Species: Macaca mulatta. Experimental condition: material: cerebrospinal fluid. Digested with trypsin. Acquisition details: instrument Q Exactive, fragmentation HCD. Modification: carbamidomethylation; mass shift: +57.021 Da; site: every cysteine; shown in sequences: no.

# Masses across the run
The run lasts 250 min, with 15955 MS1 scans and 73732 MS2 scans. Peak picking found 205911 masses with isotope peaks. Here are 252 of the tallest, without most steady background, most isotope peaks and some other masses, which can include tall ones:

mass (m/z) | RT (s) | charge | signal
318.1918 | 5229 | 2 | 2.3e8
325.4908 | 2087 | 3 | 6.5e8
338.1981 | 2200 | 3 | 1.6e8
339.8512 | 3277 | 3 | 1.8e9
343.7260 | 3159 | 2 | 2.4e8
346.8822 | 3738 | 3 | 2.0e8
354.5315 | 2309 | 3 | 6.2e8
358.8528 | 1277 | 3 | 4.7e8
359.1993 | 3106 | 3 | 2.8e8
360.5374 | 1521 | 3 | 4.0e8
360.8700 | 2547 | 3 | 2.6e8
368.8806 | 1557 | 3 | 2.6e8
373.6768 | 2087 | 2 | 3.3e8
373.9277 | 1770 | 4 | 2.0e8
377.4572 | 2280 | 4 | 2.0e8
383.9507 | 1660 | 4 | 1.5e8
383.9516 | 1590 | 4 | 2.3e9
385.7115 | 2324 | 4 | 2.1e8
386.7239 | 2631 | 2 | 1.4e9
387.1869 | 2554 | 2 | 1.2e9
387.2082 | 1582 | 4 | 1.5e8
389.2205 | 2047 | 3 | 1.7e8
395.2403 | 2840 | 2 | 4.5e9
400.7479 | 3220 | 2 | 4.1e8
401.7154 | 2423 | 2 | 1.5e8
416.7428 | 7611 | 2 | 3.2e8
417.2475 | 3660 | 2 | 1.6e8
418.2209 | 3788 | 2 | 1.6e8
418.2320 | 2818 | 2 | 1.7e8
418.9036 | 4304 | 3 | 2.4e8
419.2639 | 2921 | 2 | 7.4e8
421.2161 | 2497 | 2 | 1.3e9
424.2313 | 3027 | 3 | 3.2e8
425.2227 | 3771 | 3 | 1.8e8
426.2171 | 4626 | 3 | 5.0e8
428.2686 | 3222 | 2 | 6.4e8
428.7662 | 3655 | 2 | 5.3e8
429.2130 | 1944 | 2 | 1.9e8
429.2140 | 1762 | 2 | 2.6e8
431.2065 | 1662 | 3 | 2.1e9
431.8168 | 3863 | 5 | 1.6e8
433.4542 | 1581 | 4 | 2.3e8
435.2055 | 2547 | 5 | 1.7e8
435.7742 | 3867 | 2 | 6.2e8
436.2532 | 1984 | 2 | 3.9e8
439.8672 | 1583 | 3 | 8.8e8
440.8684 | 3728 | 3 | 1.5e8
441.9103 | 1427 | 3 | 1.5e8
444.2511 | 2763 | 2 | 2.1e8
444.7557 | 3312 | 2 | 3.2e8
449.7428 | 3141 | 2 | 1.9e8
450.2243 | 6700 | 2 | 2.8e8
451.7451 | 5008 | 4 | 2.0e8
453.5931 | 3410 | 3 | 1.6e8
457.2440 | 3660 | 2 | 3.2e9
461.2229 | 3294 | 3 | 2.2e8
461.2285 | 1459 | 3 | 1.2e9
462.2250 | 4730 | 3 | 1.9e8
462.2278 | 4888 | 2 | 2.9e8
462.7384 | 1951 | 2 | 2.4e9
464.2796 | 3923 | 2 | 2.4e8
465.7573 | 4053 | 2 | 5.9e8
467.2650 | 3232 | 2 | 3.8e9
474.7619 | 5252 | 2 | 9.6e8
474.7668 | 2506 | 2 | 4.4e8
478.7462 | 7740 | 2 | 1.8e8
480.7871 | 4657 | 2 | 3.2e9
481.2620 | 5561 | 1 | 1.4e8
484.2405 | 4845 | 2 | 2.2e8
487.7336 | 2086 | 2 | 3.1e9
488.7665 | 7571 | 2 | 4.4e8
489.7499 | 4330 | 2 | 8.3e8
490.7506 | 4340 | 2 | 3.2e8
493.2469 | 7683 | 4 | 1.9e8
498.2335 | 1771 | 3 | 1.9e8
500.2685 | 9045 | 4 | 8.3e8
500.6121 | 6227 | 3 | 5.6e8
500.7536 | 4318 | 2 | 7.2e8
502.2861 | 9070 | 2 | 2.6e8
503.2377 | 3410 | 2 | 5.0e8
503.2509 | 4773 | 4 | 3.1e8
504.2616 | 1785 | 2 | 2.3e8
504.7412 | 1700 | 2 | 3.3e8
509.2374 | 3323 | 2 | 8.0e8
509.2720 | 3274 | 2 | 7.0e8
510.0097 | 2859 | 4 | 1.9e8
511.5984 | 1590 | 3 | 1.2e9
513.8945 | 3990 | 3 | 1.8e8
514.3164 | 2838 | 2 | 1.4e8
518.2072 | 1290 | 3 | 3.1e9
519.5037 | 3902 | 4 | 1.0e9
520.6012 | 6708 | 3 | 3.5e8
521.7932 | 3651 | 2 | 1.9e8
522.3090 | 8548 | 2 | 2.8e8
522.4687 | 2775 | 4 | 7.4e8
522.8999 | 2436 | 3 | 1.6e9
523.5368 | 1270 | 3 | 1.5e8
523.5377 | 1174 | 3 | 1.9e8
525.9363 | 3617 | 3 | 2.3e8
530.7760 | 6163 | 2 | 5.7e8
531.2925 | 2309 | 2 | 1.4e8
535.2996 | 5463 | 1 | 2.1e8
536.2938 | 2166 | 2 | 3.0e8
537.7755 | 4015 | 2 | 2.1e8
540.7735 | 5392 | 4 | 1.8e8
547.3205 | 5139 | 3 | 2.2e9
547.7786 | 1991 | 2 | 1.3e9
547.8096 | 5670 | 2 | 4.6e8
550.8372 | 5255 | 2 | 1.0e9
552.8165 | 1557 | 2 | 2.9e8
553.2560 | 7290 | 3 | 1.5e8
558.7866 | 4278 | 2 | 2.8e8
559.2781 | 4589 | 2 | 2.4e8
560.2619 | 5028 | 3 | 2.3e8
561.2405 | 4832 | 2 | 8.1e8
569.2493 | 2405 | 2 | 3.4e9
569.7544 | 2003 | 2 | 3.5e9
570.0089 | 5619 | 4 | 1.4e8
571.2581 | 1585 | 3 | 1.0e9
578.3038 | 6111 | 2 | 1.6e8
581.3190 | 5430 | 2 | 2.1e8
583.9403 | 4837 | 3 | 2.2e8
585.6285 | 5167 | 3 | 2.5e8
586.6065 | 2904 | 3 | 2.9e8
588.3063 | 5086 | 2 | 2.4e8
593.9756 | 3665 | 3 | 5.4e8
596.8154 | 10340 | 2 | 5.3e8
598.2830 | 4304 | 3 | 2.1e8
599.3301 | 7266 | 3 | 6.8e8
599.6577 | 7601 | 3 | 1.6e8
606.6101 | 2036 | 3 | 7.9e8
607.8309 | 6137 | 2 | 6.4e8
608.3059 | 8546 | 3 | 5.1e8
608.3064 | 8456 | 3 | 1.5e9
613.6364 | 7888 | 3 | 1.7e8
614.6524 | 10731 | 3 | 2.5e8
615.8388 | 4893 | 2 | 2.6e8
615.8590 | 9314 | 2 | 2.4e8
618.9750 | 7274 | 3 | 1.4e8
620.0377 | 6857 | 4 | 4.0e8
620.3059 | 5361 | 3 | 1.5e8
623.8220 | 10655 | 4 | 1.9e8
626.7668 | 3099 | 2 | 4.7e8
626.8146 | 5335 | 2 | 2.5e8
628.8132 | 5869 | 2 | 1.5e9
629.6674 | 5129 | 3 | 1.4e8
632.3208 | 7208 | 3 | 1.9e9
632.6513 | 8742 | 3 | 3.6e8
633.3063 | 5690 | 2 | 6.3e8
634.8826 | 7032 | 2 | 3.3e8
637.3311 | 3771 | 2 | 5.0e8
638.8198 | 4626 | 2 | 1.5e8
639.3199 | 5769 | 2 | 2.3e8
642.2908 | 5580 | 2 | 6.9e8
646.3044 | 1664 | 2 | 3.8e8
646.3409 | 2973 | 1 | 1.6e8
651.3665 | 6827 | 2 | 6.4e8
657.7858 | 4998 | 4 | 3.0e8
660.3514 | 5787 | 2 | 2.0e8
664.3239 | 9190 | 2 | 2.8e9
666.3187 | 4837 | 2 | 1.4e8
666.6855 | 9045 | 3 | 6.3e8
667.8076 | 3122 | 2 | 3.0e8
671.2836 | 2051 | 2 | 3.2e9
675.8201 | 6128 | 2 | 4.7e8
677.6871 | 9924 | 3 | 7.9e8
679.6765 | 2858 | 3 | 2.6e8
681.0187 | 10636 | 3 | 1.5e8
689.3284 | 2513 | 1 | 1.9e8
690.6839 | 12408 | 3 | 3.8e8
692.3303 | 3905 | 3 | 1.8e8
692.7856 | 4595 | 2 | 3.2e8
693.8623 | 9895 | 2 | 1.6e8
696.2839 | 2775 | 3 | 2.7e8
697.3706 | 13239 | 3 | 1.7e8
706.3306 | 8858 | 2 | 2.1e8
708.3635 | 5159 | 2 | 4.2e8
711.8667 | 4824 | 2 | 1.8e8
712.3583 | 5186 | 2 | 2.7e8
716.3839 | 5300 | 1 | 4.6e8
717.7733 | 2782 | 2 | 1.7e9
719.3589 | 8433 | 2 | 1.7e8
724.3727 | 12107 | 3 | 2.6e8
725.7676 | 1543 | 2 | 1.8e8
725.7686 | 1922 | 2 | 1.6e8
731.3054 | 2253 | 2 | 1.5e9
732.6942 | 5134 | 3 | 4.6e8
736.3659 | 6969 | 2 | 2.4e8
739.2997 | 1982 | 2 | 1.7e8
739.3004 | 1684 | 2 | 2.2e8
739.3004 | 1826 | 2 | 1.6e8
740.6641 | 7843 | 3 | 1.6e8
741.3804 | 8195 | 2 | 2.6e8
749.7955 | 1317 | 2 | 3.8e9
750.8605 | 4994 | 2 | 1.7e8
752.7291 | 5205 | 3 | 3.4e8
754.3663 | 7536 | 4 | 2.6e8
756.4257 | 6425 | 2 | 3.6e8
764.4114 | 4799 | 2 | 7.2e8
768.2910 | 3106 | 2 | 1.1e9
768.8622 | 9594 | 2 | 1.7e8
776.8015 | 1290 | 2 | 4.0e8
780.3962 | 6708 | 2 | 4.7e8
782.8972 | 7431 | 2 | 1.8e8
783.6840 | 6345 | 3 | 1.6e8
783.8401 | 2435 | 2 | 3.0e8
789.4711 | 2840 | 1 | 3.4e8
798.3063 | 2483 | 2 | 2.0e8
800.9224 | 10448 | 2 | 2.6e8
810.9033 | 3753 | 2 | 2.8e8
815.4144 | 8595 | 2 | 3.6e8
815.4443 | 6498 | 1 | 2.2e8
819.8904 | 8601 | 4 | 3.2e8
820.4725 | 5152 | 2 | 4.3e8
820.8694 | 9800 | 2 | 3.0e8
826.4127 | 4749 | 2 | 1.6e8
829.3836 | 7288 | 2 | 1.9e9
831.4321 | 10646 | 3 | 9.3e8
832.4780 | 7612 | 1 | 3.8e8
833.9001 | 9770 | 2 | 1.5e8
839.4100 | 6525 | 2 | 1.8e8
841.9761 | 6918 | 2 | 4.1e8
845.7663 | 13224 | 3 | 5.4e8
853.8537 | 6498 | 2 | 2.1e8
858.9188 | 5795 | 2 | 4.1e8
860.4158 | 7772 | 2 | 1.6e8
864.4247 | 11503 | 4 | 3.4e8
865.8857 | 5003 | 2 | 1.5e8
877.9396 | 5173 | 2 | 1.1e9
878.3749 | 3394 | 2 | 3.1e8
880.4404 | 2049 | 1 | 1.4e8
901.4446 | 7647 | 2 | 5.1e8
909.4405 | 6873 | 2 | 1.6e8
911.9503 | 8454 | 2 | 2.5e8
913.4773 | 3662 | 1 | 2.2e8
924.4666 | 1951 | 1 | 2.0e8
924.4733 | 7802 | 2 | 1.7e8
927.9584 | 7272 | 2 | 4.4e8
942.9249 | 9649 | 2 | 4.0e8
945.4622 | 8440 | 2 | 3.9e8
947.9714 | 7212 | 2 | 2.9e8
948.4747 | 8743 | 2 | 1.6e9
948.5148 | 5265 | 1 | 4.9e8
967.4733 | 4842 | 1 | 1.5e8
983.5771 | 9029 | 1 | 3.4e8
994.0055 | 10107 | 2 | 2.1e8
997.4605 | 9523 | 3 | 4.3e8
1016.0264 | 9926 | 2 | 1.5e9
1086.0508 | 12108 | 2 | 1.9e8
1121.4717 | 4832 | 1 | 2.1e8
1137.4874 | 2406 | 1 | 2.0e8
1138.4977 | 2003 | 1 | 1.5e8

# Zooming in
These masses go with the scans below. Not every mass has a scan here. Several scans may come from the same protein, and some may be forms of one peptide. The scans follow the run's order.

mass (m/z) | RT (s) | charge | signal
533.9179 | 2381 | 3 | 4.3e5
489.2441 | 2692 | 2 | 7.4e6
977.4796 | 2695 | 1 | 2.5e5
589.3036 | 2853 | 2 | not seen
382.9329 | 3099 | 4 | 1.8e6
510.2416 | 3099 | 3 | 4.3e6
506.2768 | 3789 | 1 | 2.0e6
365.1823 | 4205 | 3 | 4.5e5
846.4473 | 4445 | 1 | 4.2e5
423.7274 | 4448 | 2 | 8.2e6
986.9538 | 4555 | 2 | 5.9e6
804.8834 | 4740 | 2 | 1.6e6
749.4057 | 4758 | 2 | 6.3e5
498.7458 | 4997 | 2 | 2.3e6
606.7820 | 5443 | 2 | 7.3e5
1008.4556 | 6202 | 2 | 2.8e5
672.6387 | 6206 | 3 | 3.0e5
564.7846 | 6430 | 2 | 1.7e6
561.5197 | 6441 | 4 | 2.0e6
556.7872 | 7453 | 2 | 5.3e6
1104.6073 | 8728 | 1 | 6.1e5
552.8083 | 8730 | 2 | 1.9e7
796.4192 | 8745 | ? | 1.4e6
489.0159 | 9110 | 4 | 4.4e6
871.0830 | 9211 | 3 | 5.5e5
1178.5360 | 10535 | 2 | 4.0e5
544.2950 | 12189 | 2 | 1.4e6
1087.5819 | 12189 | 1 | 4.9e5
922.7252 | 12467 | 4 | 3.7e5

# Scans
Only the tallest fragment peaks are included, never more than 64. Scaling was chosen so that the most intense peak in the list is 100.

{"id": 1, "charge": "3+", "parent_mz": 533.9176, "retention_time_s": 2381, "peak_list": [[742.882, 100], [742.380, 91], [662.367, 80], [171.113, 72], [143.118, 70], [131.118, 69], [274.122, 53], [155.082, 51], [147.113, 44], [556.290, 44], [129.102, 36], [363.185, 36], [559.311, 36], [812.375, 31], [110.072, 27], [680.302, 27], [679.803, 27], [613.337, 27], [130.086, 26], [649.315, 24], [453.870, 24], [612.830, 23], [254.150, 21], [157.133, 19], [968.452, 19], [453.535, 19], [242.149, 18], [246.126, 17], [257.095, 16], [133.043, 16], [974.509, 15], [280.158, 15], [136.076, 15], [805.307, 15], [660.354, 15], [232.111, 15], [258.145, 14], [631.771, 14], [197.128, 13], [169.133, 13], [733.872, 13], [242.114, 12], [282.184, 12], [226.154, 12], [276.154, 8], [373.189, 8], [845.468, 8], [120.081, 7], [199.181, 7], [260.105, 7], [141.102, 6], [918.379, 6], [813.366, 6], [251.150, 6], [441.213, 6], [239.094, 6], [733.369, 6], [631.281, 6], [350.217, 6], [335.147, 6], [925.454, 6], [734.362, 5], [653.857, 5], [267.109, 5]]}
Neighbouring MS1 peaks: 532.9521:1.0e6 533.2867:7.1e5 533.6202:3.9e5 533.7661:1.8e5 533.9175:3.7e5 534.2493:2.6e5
Ions assigned:
171.113  b2
143.118  a2
147.113  y1
129.102  y1-H2O
110.072  Imm-H
680.302  y13 2+ isotope
679.803  y13 2+
130.086  y1-NH3
453.870  y13 3+ isotope
453.535  y13 3+
242.149  b3
133.043  Imm-C(cam)
805.307  y6
242.114  int PGS
Top hit: GLAPGSAGALCCNHSK
Posterior probability: 90%
Next best: none found
From: Reversion-inducing cysteine-rich protein with Kazal motifs (RECK, I0FKM1)

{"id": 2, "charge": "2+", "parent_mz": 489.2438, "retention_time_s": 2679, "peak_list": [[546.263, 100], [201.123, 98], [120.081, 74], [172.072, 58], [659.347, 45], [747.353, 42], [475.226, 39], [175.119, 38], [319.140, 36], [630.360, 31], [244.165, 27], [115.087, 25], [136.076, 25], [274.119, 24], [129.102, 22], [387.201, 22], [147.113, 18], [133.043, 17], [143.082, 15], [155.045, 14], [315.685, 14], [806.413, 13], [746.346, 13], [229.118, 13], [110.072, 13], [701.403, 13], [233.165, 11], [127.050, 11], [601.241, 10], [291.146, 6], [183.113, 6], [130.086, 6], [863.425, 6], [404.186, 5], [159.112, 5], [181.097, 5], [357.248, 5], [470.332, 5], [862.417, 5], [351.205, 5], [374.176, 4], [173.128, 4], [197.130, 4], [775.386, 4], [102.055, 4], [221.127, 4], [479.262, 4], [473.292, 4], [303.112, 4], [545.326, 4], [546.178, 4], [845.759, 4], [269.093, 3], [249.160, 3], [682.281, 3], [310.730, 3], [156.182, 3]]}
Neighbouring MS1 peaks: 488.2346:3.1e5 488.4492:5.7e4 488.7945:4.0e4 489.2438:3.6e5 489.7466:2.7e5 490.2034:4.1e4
Ions assigned:
546.263  y5
120.081  Imm-F
172.072  b2
659.347  y6
475.226  y4
175.119  y1
319.140  b3
115.087  int AA-CO
143.082  int AA
155.045  b2-NH3
806.413  y7
291.146  a3
404.186  y3
Top hit: GNFLAANDR
Posterior probability: 99%
Next best: none found
From: Heparin cofactor 2 (SERPIND1, F6XIG8)

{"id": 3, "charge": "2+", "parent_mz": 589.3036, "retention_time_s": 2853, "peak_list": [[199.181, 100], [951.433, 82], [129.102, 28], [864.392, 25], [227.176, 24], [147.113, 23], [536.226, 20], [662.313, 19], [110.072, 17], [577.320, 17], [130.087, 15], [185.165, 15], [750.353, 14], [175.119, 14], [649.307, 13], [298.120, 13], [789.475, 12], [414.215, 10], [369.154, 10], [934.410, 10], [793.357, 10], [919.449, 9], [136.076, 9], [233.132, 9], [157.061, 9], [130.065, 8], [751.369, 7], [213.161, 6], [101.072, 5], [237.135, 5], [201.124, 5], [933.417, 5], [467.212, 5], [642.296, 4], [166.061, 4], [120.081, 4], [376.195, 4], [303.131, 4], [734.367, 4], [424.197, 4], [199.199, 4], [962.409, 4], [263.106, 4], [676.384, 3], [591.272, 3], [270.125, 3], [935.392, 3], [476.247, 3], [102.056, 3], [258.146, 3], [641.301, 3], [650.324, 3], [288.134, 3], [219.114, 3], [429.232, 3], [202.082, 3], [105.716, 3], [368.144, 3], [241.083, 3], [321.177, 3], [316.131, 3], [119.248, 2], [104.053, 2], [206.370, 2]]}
Ions assigned:
199.181  a2
951.433  y8
864.392  y7
227.176  b2
536.226  y4
750.353  y6
175.119  y1
649.307  y5
934.410  y8-NH3
201.124  int IS
933.417  y8-H2O
467.212  y8-H2O 2+
376.195  y3
303.131  int SNT
202.082  int SN
Top hit: LISNTLCNSR
Posterior probability: 99%
Next best: none found
From: Factor VII-activating protease (EGK_20075, G7N157)
Looks chimeric with: EWAMADNQSK/2 at m/z 590.26, with y1 147.113, b2 316.131, y4 476.247, y5 591.272, y6 662.313, y7 793.357

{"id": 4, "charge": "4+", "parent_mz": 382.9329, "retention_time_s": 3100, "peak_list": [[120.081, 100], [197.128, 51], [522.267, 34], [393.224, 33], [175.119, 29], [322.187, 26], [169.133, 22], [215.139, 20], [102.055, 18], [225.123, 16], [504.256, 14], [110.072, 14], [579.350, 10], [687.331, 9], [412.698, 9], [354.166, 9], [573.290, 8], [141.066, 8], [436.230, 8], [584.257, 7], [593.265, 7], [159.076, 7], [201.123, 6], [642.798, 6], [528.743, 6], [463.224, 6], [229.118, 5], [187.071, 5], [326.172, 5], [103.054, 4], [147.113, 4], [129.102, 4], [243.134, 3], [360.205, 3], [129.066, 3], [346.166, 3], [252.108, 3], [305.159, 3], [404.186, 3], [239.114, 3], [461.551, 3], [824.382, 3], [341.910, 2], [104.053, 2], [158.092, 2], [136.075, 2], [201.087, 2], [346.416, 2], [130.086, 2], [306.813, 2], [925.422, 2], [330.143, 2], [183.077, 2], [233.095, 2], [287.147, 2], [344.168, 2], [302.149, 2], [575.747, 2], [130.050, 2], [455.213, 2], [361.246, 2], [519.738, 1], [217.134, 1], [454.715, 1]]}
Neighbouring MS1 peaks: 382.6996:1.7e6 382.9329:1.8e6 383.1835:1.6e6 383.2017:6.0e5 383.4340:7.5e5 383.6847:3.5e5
Ions assigned:
120.081  Imm-F
197.128  int PV
175.119  y1
322.187  y2
169.133  int PV-CO
102.055  Imm-E
110.072  Imm-H
687.331  y5
412.698  y6 2+
573.290  y4
436.230  y3
584.257  y9-H2O 2+
593.265  y9 2+
201.123  int VE-CO
642.798  y10 2+
528.743  y8 2+
463.224  y7 2+
229.118  int VE
326.172  int PVE
346.166  y11 4+
252.108  int HN
305.159  y2-NH3
404.186  y6-NH3 2+
239.114  int TH
104.053  Imm-M
158.092  y1-NH3
346.416  y11 4+ isotope
233.095  int MT
287.147  y4 2+
344.168  y5 2+
519.738  y8-H2O 2+
217.134  a2
Top hit: FPVEMTHNHNFR
Posterior probability: 99%
Next best: none found
From: Heparin cofactor 2 (SERPIND1, F6XIG8)

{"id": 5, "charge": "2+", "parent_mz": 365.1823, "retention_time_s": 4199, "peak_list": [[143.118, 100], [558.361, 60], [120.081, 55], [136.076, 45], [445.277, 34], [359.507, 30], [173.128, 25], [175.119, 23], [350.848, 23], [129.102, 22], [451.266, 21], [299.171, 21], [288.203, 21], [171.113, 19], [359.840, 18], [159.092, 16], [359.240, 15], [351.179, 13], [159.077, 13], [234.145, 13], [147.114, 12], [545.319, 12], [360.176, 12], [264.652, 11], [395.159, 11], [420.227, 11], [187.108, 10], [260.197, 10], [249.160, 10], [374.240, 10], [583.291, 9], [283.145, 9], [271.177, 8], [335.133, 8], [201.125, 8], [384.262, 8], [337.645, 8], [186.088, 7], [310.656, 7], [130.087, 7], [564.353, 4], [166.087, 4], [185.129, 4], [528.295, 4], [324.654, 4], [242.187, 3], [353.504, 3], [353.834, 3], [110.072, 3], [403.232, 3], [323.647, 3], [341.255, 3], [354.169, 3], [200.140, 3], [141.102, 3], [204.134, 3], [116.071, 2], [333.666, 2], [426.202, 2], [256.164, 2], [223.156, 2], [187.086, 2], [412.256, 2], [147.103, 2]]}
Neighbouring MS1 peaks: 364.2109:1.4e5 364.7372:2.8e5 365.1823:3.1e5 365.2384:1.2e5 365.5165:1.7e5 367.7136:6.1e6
Ions assigned: -
Top hit: no peptide assigned

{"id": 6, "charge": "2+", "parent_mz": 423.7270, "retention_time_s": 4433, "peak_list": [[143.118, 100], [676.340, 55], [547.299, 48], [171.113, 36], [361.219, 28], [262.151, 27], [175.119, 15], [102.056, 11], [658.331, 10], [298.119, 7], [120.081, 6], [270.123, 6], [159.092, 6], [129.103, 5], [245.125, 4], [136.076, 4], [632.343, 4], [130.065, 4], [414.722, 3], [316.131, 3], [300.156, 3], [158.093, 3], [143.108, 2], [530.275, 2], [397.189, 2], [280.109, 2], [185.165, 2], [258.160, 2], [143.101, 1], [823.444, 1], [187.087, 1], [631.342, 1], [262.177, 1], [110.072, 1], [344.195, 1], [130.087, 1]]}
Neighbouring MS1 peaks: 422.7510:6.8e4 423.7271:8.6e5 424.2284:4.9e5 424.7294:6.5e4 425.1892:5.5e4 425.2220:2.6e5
Ions assigned:
143.118  a2
676.340  y5
547.299  y4
171.113  b2
361.219  y3
262.151  y2
175.119  y1
102.056  Imm-E
658.331  y5-H2O
298.119  int EW-H2O
159.092  Imm-W
245.125  y2-NH3
414.722  precursor-H2O 2+
316.131  int EW
300.156  b3
158.093  y1-NH3
530.275  y4-NH3
344.195  y3-NH3
Top hit: GLEWVSR
Posterior probability: 99%
Next best: none found
From: Ig-like domain-containing protein (A0A5F7ZLU4)

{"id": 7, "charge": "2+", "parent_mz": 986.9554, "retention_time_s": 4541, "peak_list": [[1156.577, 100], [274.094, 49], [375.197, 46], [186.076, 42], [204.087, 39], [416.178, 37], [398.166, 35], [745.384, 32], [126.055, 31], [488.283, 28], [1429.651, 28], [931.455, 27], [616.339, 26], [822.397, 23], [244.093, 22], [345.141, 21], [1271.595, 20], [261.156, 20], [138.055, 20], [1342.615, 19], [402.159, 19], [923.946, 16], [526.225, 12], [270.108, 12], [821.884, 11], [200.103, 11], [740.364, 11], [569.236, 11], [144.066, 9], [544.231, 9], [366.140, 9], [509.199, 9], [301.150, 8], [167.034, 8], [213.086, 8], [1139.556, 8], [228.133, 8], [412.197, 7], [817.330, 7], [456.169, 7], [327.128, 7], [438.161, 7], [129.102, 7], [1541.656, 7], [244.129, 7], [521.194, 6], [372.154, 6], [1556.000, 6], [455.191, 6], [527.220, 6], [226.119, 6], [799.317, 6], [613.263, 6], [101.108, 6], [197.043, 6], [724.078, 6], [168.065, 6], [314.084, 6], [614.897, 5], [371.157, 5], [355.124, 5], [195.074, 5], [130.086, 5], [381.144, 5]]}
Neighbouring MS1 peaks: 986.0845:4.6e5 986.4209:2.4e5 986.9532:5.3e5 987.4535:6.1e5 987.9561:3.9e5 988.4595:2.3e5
Ions assigned:
1156.577  y9
375.197  y3
416.178  b5
398.166  b5-H2O
745.384  y6
488.283  y4
1429.651  y12
931.455  y7
616.339  y5
244.093  b3
345.141  b4
1271.595  y10
261.156  y2
1342.615  y11
402.159  int QSAD
526.225  b6-H2O
200.103  int AQ
544.231  b6
301.150  int TAQ
213.086  int DP
1139.556  y9-NH3
228.133  int LN
412.197  int PQW
817.330  b9
327.128  b4-H2O
129.102  y1-H2O
244.129  y2-NH3
527.220  b6-NH3
226.119  int PQ
799.317  b9-H2O
613.263  b7-H2O
101.108  Imm-K
371.157  int SADP
130.086  y1-NH3
Top hit: GGETAQSADPQWEQLNNK
Posterior probability: 99%
Next best: none found
From: Heparin cofactor 2 (SERPIND1, F6XIG8)

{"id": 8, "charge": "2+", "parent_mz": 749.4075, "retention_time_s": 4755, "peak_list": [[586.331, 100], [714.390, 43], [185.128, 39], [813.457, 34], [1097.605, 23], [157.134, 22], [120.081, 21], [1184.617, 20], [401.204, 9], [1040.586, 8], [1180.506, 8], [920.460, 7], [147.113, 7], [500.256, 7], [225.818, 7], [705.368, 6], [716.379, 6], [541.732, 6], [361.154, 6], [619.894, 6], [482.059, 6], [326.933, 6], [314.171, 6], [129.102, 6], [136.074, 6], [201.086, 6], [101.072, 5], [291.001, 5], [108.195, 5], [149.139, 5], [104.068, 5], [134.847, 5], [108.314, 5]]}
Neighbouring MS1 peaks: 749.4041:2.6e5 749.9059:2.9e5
Ions assigned:
586.331  y6
714.390  y7
185.128  b2
813.457  y8
1097.605  y12
157.134  a2
401.204  b4
1040.586  y11
314.171  b3
201.086  int AE
101.072  Imm-Q
Top hit: LAESGGGLVQPGGSLR
Posterior probability: 90%
Next best: none found
From: Ig-like domain-containing protein (A0A5F7ZLU4)

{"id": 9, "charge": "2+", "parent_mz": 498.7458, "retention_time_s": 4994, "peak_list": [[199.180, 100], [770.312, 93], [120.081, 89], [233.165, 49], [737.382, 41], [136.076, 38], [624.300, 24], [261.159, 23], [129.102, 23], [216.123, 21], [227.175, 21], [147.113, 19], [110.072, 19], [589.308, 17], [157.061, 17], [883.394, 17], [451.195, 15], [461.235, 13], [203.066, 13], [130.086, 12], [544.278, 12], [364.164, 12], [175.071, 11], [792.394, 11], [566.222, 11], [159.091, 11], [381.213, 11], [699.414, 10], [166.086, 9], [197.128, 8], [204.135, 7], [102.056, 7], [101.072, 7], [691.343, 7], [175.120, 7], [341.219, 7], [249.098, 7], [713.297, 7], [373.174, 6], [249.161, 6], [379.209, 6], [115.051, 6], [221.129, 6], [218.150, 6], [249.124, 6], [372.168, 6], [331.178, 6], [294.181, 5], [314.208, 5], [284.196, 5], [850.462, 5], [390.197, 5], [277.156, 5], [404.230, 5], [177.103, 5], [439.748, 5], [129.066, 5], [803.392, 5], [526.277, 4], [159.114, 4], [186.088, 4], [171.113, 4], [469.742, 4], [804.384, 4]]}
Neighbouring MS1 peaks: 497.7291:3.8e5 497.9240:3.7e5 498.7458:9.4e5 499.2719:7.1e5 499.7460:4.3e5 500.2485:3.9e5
Ions assigned:
199.180  a2
770.312  y7
120.081  Imm-F
129.102  y1-H2O
227.175  b2
147.113  y1
883.394  y8
451.195  y4
130.086  y1-NH3
364.164  y3
566.222  y5
204.135  y2
713.297  y6
284.196  b3
171.113  int LG
Top hit: LLGFDSCGK
Posterior probability: 99%
Next best: none found
From: Factor VII-activating protease (EGK_20075, G7N157)
Looks chimeric with: SDTFYSFK/2 at m/z 497.73, with b2 203.066, y2 294.181, y3 381.213, y4 544.278, y5 691.343, y6 792.394

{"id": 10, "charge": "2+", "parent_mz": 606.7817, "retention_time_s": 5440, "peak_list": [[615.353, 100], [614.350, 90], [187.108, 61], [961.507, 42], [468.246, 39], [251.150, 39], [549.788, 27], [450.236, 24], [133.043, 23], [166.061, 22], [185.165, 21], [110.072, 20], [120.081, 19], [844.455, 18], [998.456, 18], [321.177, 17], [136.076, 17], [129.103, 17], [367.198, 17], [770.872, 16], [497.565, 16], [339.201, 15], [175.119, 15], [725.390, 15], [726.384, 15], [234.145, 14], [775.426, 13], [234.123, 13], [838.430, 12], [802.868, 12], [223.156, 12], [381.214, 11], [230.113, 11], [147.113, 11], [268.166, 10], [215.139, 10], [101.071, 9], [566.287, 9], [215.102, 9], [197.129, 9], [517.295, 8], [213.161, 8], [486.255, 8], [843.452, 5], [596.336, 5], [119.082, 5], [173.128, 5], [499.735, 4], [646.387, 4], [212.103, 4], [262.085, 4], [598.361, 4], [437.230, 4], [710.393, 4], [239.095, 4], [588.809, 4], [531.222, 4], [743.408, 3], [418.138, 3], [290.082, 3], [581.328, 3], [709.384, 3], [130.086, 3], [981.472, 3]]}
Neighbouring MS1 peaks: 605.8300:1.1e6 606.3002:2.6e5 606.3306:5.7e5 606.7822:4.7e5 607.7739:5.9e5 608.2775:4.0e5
Ions assigned:
187.108  a2
468.246  y4
450.236  y4-H2O
133.043  Imm-C(cam)
120.081  Imm-F
998.456  y8
321.177  y3
129.103  y1-H2O
234.145  y2
838.430  y7
147.113  y1
101.071  Imm-Q
215.102  b2
499.735  y8 2+
531.222  int CEQI
418.138  int CEQ
581.328  y5
709.384  y6
130.086  y1-NH3
Top hit: DVCEQIFSSK
Posterior probability: 99%
Next best: none found
From: Reversion-inducing cysteine-rich protein with Kazal motifs (RECK, I0FKM1)

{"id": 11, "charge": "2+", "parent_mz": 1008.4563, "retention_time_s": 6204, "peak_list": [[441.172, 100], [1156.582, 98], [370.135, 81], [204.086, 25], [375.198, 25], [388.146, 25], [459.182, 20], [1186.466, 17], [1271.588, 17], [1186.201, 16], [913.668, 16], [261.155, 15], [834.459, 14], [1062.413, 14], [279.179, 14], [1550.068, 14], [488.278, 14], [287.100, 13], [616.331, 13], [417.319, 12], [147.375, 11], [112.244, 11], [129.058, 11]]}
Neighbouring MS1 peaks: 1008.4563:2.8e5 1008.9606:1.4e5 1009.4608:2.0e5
Relative to scan 7, the neutral mass is about 43.00 Da heavier. Shared peaks include that scan's y2, y3, y4, y5, y9 and y10. Moved by the same mass: scan 7's b3 to 287.100, b4 to 388.146, b5 to 459.182.
Ions assigned:
441.172  b5-H2O
1156.582  y9
370.135  b4-H2O
375.198  y3
388.146  b4
459.182  b5
1271.588  y10
261.155  y2
488.278  y4
287.100  b3
616.331  y5
Top hit: (carb)-GGETAQSADPQWEQLNNK
Posterior probability: 90%
Next best: none found
From: Heparin cofactor 2 (SERPIND1, F6XIG8)

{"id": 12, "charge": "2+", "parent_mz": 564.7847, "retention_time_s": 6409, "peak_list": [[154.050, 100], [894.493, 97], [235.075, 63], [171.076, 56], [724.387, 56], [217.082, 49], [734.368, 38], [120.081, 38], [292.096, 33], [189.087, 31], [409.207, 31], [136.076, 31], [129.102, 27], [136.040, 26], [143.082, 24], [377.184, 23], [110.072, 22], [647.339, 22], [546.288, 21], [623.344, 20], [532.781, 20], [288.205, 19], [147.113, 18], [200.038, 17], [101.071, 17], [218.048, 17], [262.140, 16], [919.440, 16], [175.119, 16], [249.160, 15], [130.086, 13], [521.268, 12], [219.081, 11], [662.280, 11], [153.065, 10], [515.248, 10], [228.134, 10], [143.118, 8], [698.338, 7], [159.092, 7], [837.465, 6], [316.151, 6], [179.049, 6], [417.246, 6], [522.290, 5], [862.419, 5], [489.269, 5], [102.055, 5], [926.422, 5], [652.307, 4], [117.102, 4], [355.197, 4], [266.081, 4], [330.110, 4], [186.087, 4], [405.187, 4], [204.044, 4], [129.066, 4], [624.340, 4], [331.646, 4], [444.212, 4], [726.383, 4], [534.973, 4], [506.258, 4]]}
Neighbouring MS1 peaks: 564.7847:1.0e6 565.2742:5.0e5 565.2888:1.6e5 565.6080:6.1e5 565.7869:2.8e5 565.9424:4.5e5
Ions assigned:
894.493  y8
235.075  b2
171.076  b2-CH4SO
724.387  y6
120.081  Imm-F
292.096  b3
409.207  y3
129.102  y1-H2O
623.344  y5
532.781  precursor-CH4SO 2+
147.113  y1
262.140  y2
130.086  y1-NH3
521.268  y9 2+
837.465  y7
522.290  y4
489.269  y9-CH4SO 2+
Top hit: SM(ox)GITTLFDK
Posterior probability: 99%
Next best: none found
From: Heparin cofactor 2 (SERPIND1, F6XIG8)
Looks chimeric with: SEVQAM(ox)LGQSTEELR/3 at m/z 565.27, with y1 175.119, b2 217.082, y2 288.205, b3 316.151, y3 417.246, b4 444.212, b5 515.248, y4 546.288, y5 647.339, b6 662.280, y6 734.368

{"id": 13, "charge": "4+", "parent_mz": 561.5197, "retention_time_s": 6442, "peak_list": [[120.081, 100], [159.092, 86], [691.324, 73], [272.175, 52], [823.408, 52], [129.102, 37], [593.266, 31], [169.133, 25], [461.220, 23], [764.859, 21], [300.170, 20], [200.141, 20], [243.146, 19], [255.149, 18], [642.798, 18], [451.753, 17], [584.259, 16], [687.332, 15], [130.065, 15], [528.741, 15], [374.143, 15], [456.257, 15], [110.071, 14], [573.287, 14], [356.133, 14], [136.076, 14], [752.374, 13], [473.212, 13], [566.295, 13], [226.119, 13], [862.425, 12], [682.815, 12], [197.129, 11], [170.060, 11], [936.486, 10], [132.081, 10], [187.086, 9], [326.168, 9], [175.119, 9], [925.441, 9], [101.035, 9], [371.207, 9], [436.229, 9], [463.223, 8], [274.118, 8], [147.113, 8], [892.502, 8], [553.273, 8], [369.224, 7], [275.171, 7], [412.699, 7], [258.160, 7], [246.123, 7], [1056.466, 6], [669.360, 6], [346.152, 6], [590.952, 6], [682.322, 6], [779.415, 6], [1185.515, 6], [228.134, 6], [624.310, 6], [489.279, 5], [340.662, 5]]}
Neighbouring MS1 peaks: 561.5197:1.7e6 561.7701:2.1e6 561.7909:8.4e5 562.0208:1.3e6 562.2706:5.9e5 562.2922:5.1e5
Against scan 4, this peptide measures about 714.35 Da heavier. Shared peaks include scan 4's y3, y4, y5, y6 2+, y7 2+, y8 2+, y9 2+ and y10 2+.
Ions assigned:
120.081  Imm-F
159.092  Imm-W
691.324  y11 2+
593.266  y9 2+
169.133  int PV-CO
461.220  y11 3+
764.859  y12 2+
243.146  int NK
642.798  y10 2+
584.259  y9-H2O 2+
687.332  y5
528.741  y8 2+
374.143  b3
110.071  Imm-H
573.287  y4
356.133  b3-H2O
473.212  b4
862.425  b7
682.815  y11-NH3 2+
197.129  int PV
175.119  y1
925.441  y7
101.035  b1
436.229  y3
463.223  y7 2+
274.118  int SW
412.699  y6 2+
246.123  int SW-CO
1056.466  y8
346.152  a3
590.952  y14 3+
682.322  y11-H2O 2+
1185.515  y9
489.279  int VNKF
Top hit: (carb)-GSWVNKFPVEMTHNHNFR
Posterior probability: 85%
Next best: something else - 15%
From: Heparin cofactor 2 (SERPIND1, F6XIG8)

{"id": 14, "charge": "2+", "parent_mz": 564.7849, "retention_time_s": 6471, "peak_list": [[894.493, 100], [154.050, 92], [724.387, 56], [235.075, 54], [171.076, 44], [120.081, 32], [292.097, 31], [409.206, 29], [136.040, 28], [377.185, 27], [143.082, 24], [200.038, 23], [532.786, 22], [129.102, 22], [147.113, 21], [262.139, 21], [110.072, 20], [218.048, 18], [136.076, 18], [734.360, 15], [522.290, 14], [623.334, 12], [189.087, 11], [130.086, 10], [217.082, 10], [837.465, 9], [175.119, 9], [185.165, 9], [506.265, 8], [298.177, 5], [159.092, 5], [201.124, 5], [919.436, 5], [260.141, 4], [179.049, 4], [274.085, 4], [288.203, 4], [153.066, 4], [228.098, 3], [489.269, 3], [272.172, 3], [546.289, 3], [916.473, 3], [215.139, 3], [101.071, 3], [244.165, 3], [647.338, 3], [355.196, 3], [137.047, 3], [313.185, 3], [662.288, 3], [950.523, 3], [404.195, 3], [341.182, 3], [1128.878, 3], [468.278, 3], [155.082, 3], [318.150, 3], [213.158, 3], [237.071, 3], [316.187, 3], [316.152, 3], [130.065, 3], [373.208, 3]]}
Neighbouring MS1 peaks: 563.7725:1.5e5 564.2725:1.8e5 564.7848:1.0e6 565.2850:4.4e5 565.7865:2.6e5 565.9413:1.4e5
The same precursor as scan 12. Shared peaks include scan 12's y1, y2, y3, y4, y5, y6, y7 and y8.
Ions assigned:
894.493  y8
724.387  y6
235.075  b2
171.076  b2-CH4SO
120.081  Imm-F
292.097  b3
409.206  y3
532.786  precursor-CH4SO 2+
129.102  y1-H2O
147.113  y1
262.139  y2
522.290  y4
623.334  y5
130.086  y1-NH3
837.465  y7
298.177  int ITT-H2O
274.085  b3-H2O
228.098  b3-CH4SO
215.139  int IT
341.182  b4-CH4SO
318.150  int M(ox)GI
316.187  int ITT
373.208  int GITT
Top hit: SM(ox)GITTLFDK
Posterior probability: 99%
Next best: none found
From: Heparin cofactor 2 (SERPIND1, F6XIG8)

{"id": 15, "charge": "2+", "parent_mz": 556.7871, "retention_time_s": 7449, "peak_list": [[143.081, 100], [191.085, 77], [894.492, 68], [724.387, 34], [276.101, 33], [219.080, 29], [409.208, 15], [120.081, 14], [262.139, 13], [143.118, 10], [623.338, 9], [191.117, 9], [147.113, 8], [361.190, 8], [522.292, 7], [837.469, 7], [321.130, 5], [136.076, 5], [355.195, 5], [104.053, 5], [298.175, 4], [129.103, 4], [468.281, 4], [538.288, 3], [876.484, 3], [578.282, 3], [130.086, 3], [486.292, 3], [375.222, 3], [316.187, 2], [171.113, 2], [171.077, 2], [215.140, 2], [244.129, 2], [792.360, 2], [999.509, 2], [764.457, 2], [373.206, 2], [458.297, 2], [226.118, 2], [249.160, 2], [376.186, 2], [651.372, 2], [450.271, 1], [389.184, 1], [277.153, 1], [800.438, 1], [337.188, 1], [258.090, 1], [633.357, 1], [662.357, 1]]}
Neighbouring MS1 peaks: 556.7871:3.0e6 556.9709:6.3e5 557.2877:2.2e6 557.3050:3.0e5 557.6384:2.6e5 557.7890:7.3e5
Compared with scan 12, this peptide measures about 16.00 Da lighter. Shared peaks include scan 12's y1, y2, y3, y4, y5, y6, y7 and y8. Shifted by that mass: scan 12's b2 to 219.080, b3 to 276.101.
Ions assigned:
191.085  a2
894.492  y8
724.387  y6
276.101  b3
219.080  b2
409.208  y3
120.081  Imm-F
262.139  y2
143.118  int GI-CO
623.338  y5
147.113  y1
361.190  a4
522.292  y4
837.469  y7
104.053  Imm-M
298.175  int ITT-H2O
129.103  y1-H2O
876.484  y8-H2O
130.086  y1-NH3
316.187  int ITT
171.113  int GI
215.140  int IT
244.129  y2-H2O
373.206  int GITT
376.186  int LFD
389.184  b4
258.090  b3-H2O
Top hit: SMGITTLFDK
Posterior probability: 99%
Next best: none found
From: Heparin cofactor 2 (SERPIND1, F6XIG8)

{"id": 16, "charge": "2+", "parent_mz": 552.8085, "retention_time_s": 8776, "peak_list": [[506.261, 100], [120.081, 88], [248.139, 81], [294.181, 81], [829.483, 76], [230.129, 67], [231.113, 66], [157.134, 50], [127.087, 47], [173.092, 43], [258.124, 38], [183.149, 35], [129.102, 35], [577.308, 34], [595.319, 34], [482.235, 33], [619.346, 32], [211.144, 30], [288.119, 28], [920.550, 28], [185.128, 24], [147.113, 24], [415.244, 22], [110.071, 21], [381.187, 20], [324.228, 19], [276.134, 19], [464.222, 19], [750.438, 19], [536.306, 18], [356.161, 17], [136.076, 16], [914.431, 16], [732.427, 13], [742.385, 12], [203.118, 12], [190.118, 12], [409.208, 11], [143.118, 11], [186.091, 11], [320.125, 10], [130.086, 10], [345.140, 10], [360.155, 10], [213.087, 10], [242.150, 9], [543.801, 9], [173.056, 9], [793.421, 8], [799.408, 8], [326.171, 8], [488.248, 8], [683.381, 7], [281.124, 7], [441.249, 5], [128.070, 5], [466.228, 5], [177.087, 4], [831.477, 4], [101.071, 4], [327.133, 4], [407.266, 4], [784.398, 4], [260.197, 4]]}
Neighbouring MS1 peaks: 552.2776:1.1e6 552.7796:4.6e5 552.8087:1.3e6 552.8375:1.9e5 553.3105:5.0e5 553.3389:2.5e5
Ions assigned:
506.261  y4
120.081  Imm-F
248.139  a2
294.181  y2
829.483  y7
258.124  b2-H2O
183.149  int PI-CO
129.102  y1-H2O
619.346  y5
211.144  int PI
147.113  y1
415.244  y7 2+
324.228  int PIL
276.134  b2
536.306  int PILPD
356.161  b3-NH3
732.427  y6
409.208  y3
130.086  y1-NH3
360.155  int PDF
213.087  int PD
543.801  precursor-H2O 2+
793.421  b7-H2O
326.171  int LPD
488.248  y4-H2O
683.381  int PILPDF
101.071  a1
Top hit: QFPILPDFK
Posterior probability: 99%
Next best: none found
From: Heparin cofactor 2 (SERPIND1, F6XIG8)
Looks chimeric with: ALGITEIFIK/2 at m/z 552.84, with b2 185.128, b3 242.150, y2 260.197, y3 407.266, y6 750.438, y8 920.550

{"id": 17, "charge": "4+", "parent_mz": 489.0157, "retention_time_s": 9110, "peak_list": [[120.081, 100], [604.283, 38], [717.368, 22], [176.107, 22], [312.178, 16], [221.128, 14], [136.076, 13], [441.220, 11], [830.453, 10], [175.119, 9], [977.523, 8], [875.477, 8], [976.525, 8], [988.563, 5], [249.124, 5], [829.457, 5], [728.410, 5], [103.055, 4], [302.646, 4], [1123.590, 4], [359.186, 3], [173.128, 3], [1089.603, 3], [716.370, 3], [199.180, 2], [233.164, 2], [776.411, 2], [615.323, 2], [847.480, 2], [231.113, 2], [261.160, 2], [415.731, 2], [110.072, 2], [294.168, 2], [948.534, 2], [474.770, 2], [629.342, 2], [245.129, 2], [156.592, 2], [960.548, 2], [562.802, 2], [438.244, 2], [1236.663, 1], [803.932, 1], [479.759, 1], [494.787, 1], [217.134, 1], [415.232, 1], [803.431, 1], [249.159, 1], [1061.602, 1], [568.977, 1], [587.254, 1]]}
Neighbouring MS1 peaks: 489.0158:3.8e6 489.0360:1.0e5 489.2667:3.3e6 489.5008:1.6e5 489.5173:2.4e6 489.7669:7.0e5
Ions assigned:
120.081  Imm-F
604.283  y4
717.368  y5
312.178  y2
221.128  a2
136.076  Imm-Y
441.220  y3
830.453  y6
175.119  y1
977.523  y7
976.525  b8
249.124  b2
302.646  y4 2+
1123.590  b9
359.186  y5 2+
716.370  b6
233.164  int FL-CO
231.113  b2-H2O
261.160  int FL
415.731  y6 2+
110.072  Imm-H
294.168  y2-H2O
948.534  a8
245.129  int PF
156.592  y2 2+
803.932  y12 2+ isotope
479.759  b8-H2O 2+
217.134  int PF-CO
803.431  y12 2+
568.977  y13 3+
587.254  y4-NH3
Top hit: FTVDRPFLFLIYEHR
Posterior probability: 85%
Next best: FTVDRPLFFLIYEHR - 10%
From: Heparin cofactor 2 (SERPIND1, F6XIG8)

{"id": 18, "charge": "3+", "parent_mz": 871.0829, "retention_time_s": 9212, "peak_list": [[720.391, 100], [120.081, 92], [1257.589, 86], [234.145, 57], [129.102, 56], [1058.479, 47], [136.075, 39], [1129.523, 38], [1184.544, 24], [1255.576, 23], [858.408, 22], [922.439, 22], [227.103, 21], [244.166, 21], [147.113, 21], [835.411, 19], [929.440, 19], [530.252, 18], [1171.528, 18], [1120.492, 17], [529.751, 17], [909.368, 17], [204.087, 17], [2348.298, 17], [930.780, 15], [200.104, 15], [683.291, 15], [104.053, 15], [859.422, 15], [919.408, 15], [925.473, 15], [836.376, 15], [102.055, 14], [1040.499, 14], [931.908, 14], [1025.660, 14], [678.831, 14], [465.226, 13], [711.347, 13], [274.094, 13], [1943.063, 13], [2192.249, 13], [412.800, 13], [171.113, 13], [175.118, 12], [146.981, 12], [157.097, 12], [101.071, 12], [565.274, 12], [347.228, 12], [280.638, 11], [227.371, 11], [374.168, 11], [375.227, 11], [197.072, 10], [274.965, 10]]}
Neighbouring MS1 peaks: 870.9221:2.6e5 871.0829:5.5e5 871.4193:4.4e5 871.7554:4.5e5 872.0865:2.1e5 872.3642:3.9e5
Ions assigned:
720.391  y6
120.081  b2-NH3 2+
1257.589  b10
234.145  y2
129.102  y1-H2O
1058.479  b8
136.075  Imm-Y
1129.523  b9
1184.544  y10
1255.576  y11
858.408  b6
922.439  y8
227.103  int PE
147.113  y1
835.411  y7
929.440  b7
530.252  b8 2+ isotope
529.751  b8 2+
200.104  int AQ
102.055  Imm-E
1040.499  b8-H2O
678.831  b11 2+
465.226  b7 2+
711.347  b5
171.113  int VA
101.071  Imm-Q
565.274  b9 2+
347.228  y3
374.168  int PEF
Top hit: VREYYFAEAQVADFSDPEFISK
Posterior probability: 99%
Next best: none found
From: Heparin cofactor 2 (SERPIND1, F6XIG8)

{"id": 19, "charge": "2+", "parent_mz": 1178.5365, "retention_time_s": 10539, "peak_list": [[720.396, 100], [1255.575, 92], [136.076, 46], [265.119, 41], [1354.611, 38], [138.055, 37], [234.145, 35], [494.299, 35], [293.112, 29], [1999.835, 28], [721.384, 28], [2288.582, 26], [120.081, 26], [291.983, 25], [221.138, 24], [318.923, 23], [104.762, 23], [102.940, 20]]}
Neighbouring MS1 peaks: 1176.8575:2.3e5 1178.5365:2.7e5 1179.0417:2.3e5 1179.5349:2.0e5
Relative to scan 18, this peptide measures about 255.17 Da lighter. Recurring here: that scan's y2, y6 and y11.
Ions assigned:
720.396  y6
1255.575  y11
136.076  Imm-Y
265.119  a2
234.145  y2
494.299  y4
293.112  b2
120.081  Imm-F
Top hit: EYYFAEAQVADFSDPEFISK
Posterior probability: 90%
Next best: none found
From: Heparin cofactor 2 (SERPIND1, F6XIG8)

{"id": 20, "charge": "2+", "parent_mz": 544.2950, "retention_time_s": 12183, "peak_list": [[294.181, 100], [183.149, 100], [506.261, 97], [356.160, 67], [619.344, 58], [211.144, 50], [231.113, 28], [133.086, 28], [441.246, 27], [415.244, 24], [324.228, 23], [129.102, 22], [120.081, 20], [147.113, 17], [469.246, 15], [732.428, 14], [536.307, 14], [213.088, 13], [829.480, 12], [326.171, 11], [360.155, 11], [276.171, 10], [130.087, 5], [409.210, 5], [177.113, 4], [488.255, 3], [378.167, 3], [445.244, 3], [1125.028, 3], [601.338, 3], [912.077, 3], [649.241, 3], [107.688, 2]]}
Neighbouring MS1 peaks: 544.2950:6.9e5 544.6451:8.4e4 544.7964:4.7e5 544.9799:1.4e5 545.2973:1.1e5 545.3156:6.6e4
Relative to scan 16, the neutral mass is about 17.03 Da lighter. Shared peaks include that scan's y1, y2, y3, y4, y5, y6, y7 and y7 2+.
Ions assigned:
294.181  y2
183.149  int PI-CO
506.261  y4
356.160  b3
619.344  y5
211.144  int PI
231.113  a2
441.246  a4
415.244  y7 2+
324.228  int PIL
129.102  y1-H2O
120.081  Imm-F
147.113  y1
469.246  b4
732.428  y6
536.307  int PILPD
213.088  int PD
829.480  y7
326.171  int LPD
360.155  int PDF
276.171  y2-H2O
130.087  y1-NH3
409.210  y3
601.338  y5-H2O
Top hit: (pyro)-QFPILPDFK
Posterior probability: 99%
Next best: none found
From: Heparin cofactor 2 (SERPIND1, F6XIG8)

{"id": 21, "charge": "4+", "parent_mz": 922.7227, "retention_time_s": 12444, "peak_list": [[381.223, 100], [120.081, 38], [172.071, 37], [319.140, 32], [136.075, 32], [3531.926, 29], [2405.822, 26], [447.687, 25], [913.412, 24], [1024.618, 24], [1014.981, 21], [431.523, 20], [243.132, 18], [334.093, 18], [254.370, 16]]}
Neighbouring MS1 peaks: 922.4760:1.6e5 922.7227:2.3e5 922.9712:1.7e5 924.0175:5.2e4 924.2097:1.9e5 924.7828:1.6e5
Ions assigned:
381.223  y3
120.081  Imm-F
172.071  b2
319.140  b3
136.075  Imm-Y
243.132  int EL
Top hit: GNFLAANDRELDCDVLQLEYVGGISMLIVVPHK via the M+2 peak
Posterior probability: 40%
Next best: GNFLAAN(deam)DRELDCDVLQLEYVGGISMLIVVPHK via the M+1 peak - 15%; something else - 45%
From: Heparin cofactor 2 (SERPIND1, F6XIG8), if the peptide is right

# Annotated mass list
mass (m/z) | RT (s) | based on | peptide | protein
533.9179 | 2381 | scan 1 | GLAPGSAGALCCNHSK | RECK
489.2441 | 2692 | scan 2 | GNFLAANDR | SERPIND1
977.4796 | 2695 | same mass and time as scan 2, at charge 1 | GNFLAANDR | SERPIND1
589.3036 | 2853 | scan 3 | LISNTLCNSR | Factor VII-activating protease (G7N157)
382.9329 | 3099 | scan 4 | FPVEMTHNHNFR | SERPIND1
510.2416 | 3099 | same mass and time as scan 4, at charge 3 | FPVEMTHNHNFR | SERPIND1
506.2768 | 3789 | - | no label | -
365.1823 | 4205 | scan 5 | no label | -
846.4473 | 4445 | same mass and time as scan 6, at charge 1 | GLEWVSR | Ig-like domain-containing protein (A0A5F7ZLU4)
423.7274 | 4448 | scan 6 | GLEWVSR | Ig-like domain-containing protein (A0A5F7ZLU4)
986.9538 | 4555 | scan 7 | GGETAQSADPQWEQLNNK | SERPIND1
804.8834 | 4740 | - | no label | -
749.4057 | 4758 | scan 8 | LAESGGGLVQPGGSLR | Ig-like domain-containing protein (A0A5F7ZLU4)
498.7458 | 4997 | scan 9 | LLGFDSCGK | Factor VII-activating protease (G7N157)
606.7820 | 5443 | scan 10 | DVCEQIFSSK | RECK
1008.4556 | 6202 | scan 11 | (carb)-GGETAQSADPQWEQLNNK | SERPIND1
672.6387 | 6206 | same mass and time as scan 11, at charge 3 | (carb)-GGETAQSADPQWEQLNNK | SERPIND1
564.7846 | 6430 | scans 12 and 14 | SM(ox)GITTLFDK | SERPIND1
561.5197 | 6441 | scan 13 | (carb)-GSWVNKFPVEMTHNHNFR | SERPIND1
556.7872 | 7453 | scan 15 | SMGITTLFDK | SERPIND1
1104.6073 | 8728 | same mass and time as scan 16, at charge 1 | QFPILPDFK | SERPIND1
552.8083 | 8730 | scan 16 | QFPILPDFK | SERPIND1
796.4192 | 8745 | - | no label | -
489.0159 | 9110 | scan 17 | FTVDRPFLFLIYEHR | SERPIND1
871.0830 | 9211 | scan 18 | VREYYFAEAQVADFSDPEFISK | SERPIND1
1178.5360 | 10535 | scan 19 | EYYFAEAQVADFSDPEFISK | SERPIND1
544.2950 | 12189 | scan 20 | (pyro)-QFPILPDFK | SERPIND1
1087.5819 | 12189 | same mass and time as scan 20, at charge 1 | (pyro)-QFPILPDFK | SERPIND1
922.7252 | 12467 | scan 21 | GNFLAANDRELDCDVLQLEYVGGISMLIVVPHK via the M+2 peak (only a guess) | SERPIND1, if the peptide is right

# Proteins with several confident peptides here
- Scans 1 and 10: 2 peptides of Reversion-inducing cysteine-rich protein with Kazal motifs (RECK, I0FKM1). These scans cover residues 27-42 and 49-58 of its 971 residues.
- Scans 2, 4, 7, 11, 12, 13, 14, 15, 16, 17, 18, 19 and 20: 9 peptides of Heparin cofactor 2 (SERPIND1, F6XIG8). These scans cover residues 31-48, 229-237, 240-261, 297-314, 330-338, 411-420 and 469-483 of its 499 residues. Scan 21 may belong here too.
- Scans 3 and 9: 2 peptides of Factor VII-activating protease (EGK_20075, G7N157). These scans cover residues 295-303 and 473-482 of its 562 residues.
- Scans 6 and 8: 2 peptides of Ig-like domain-containing protein (A0A5F7ZLU4). These scans cover residues 23-38 and 63-69 of its 311 residues.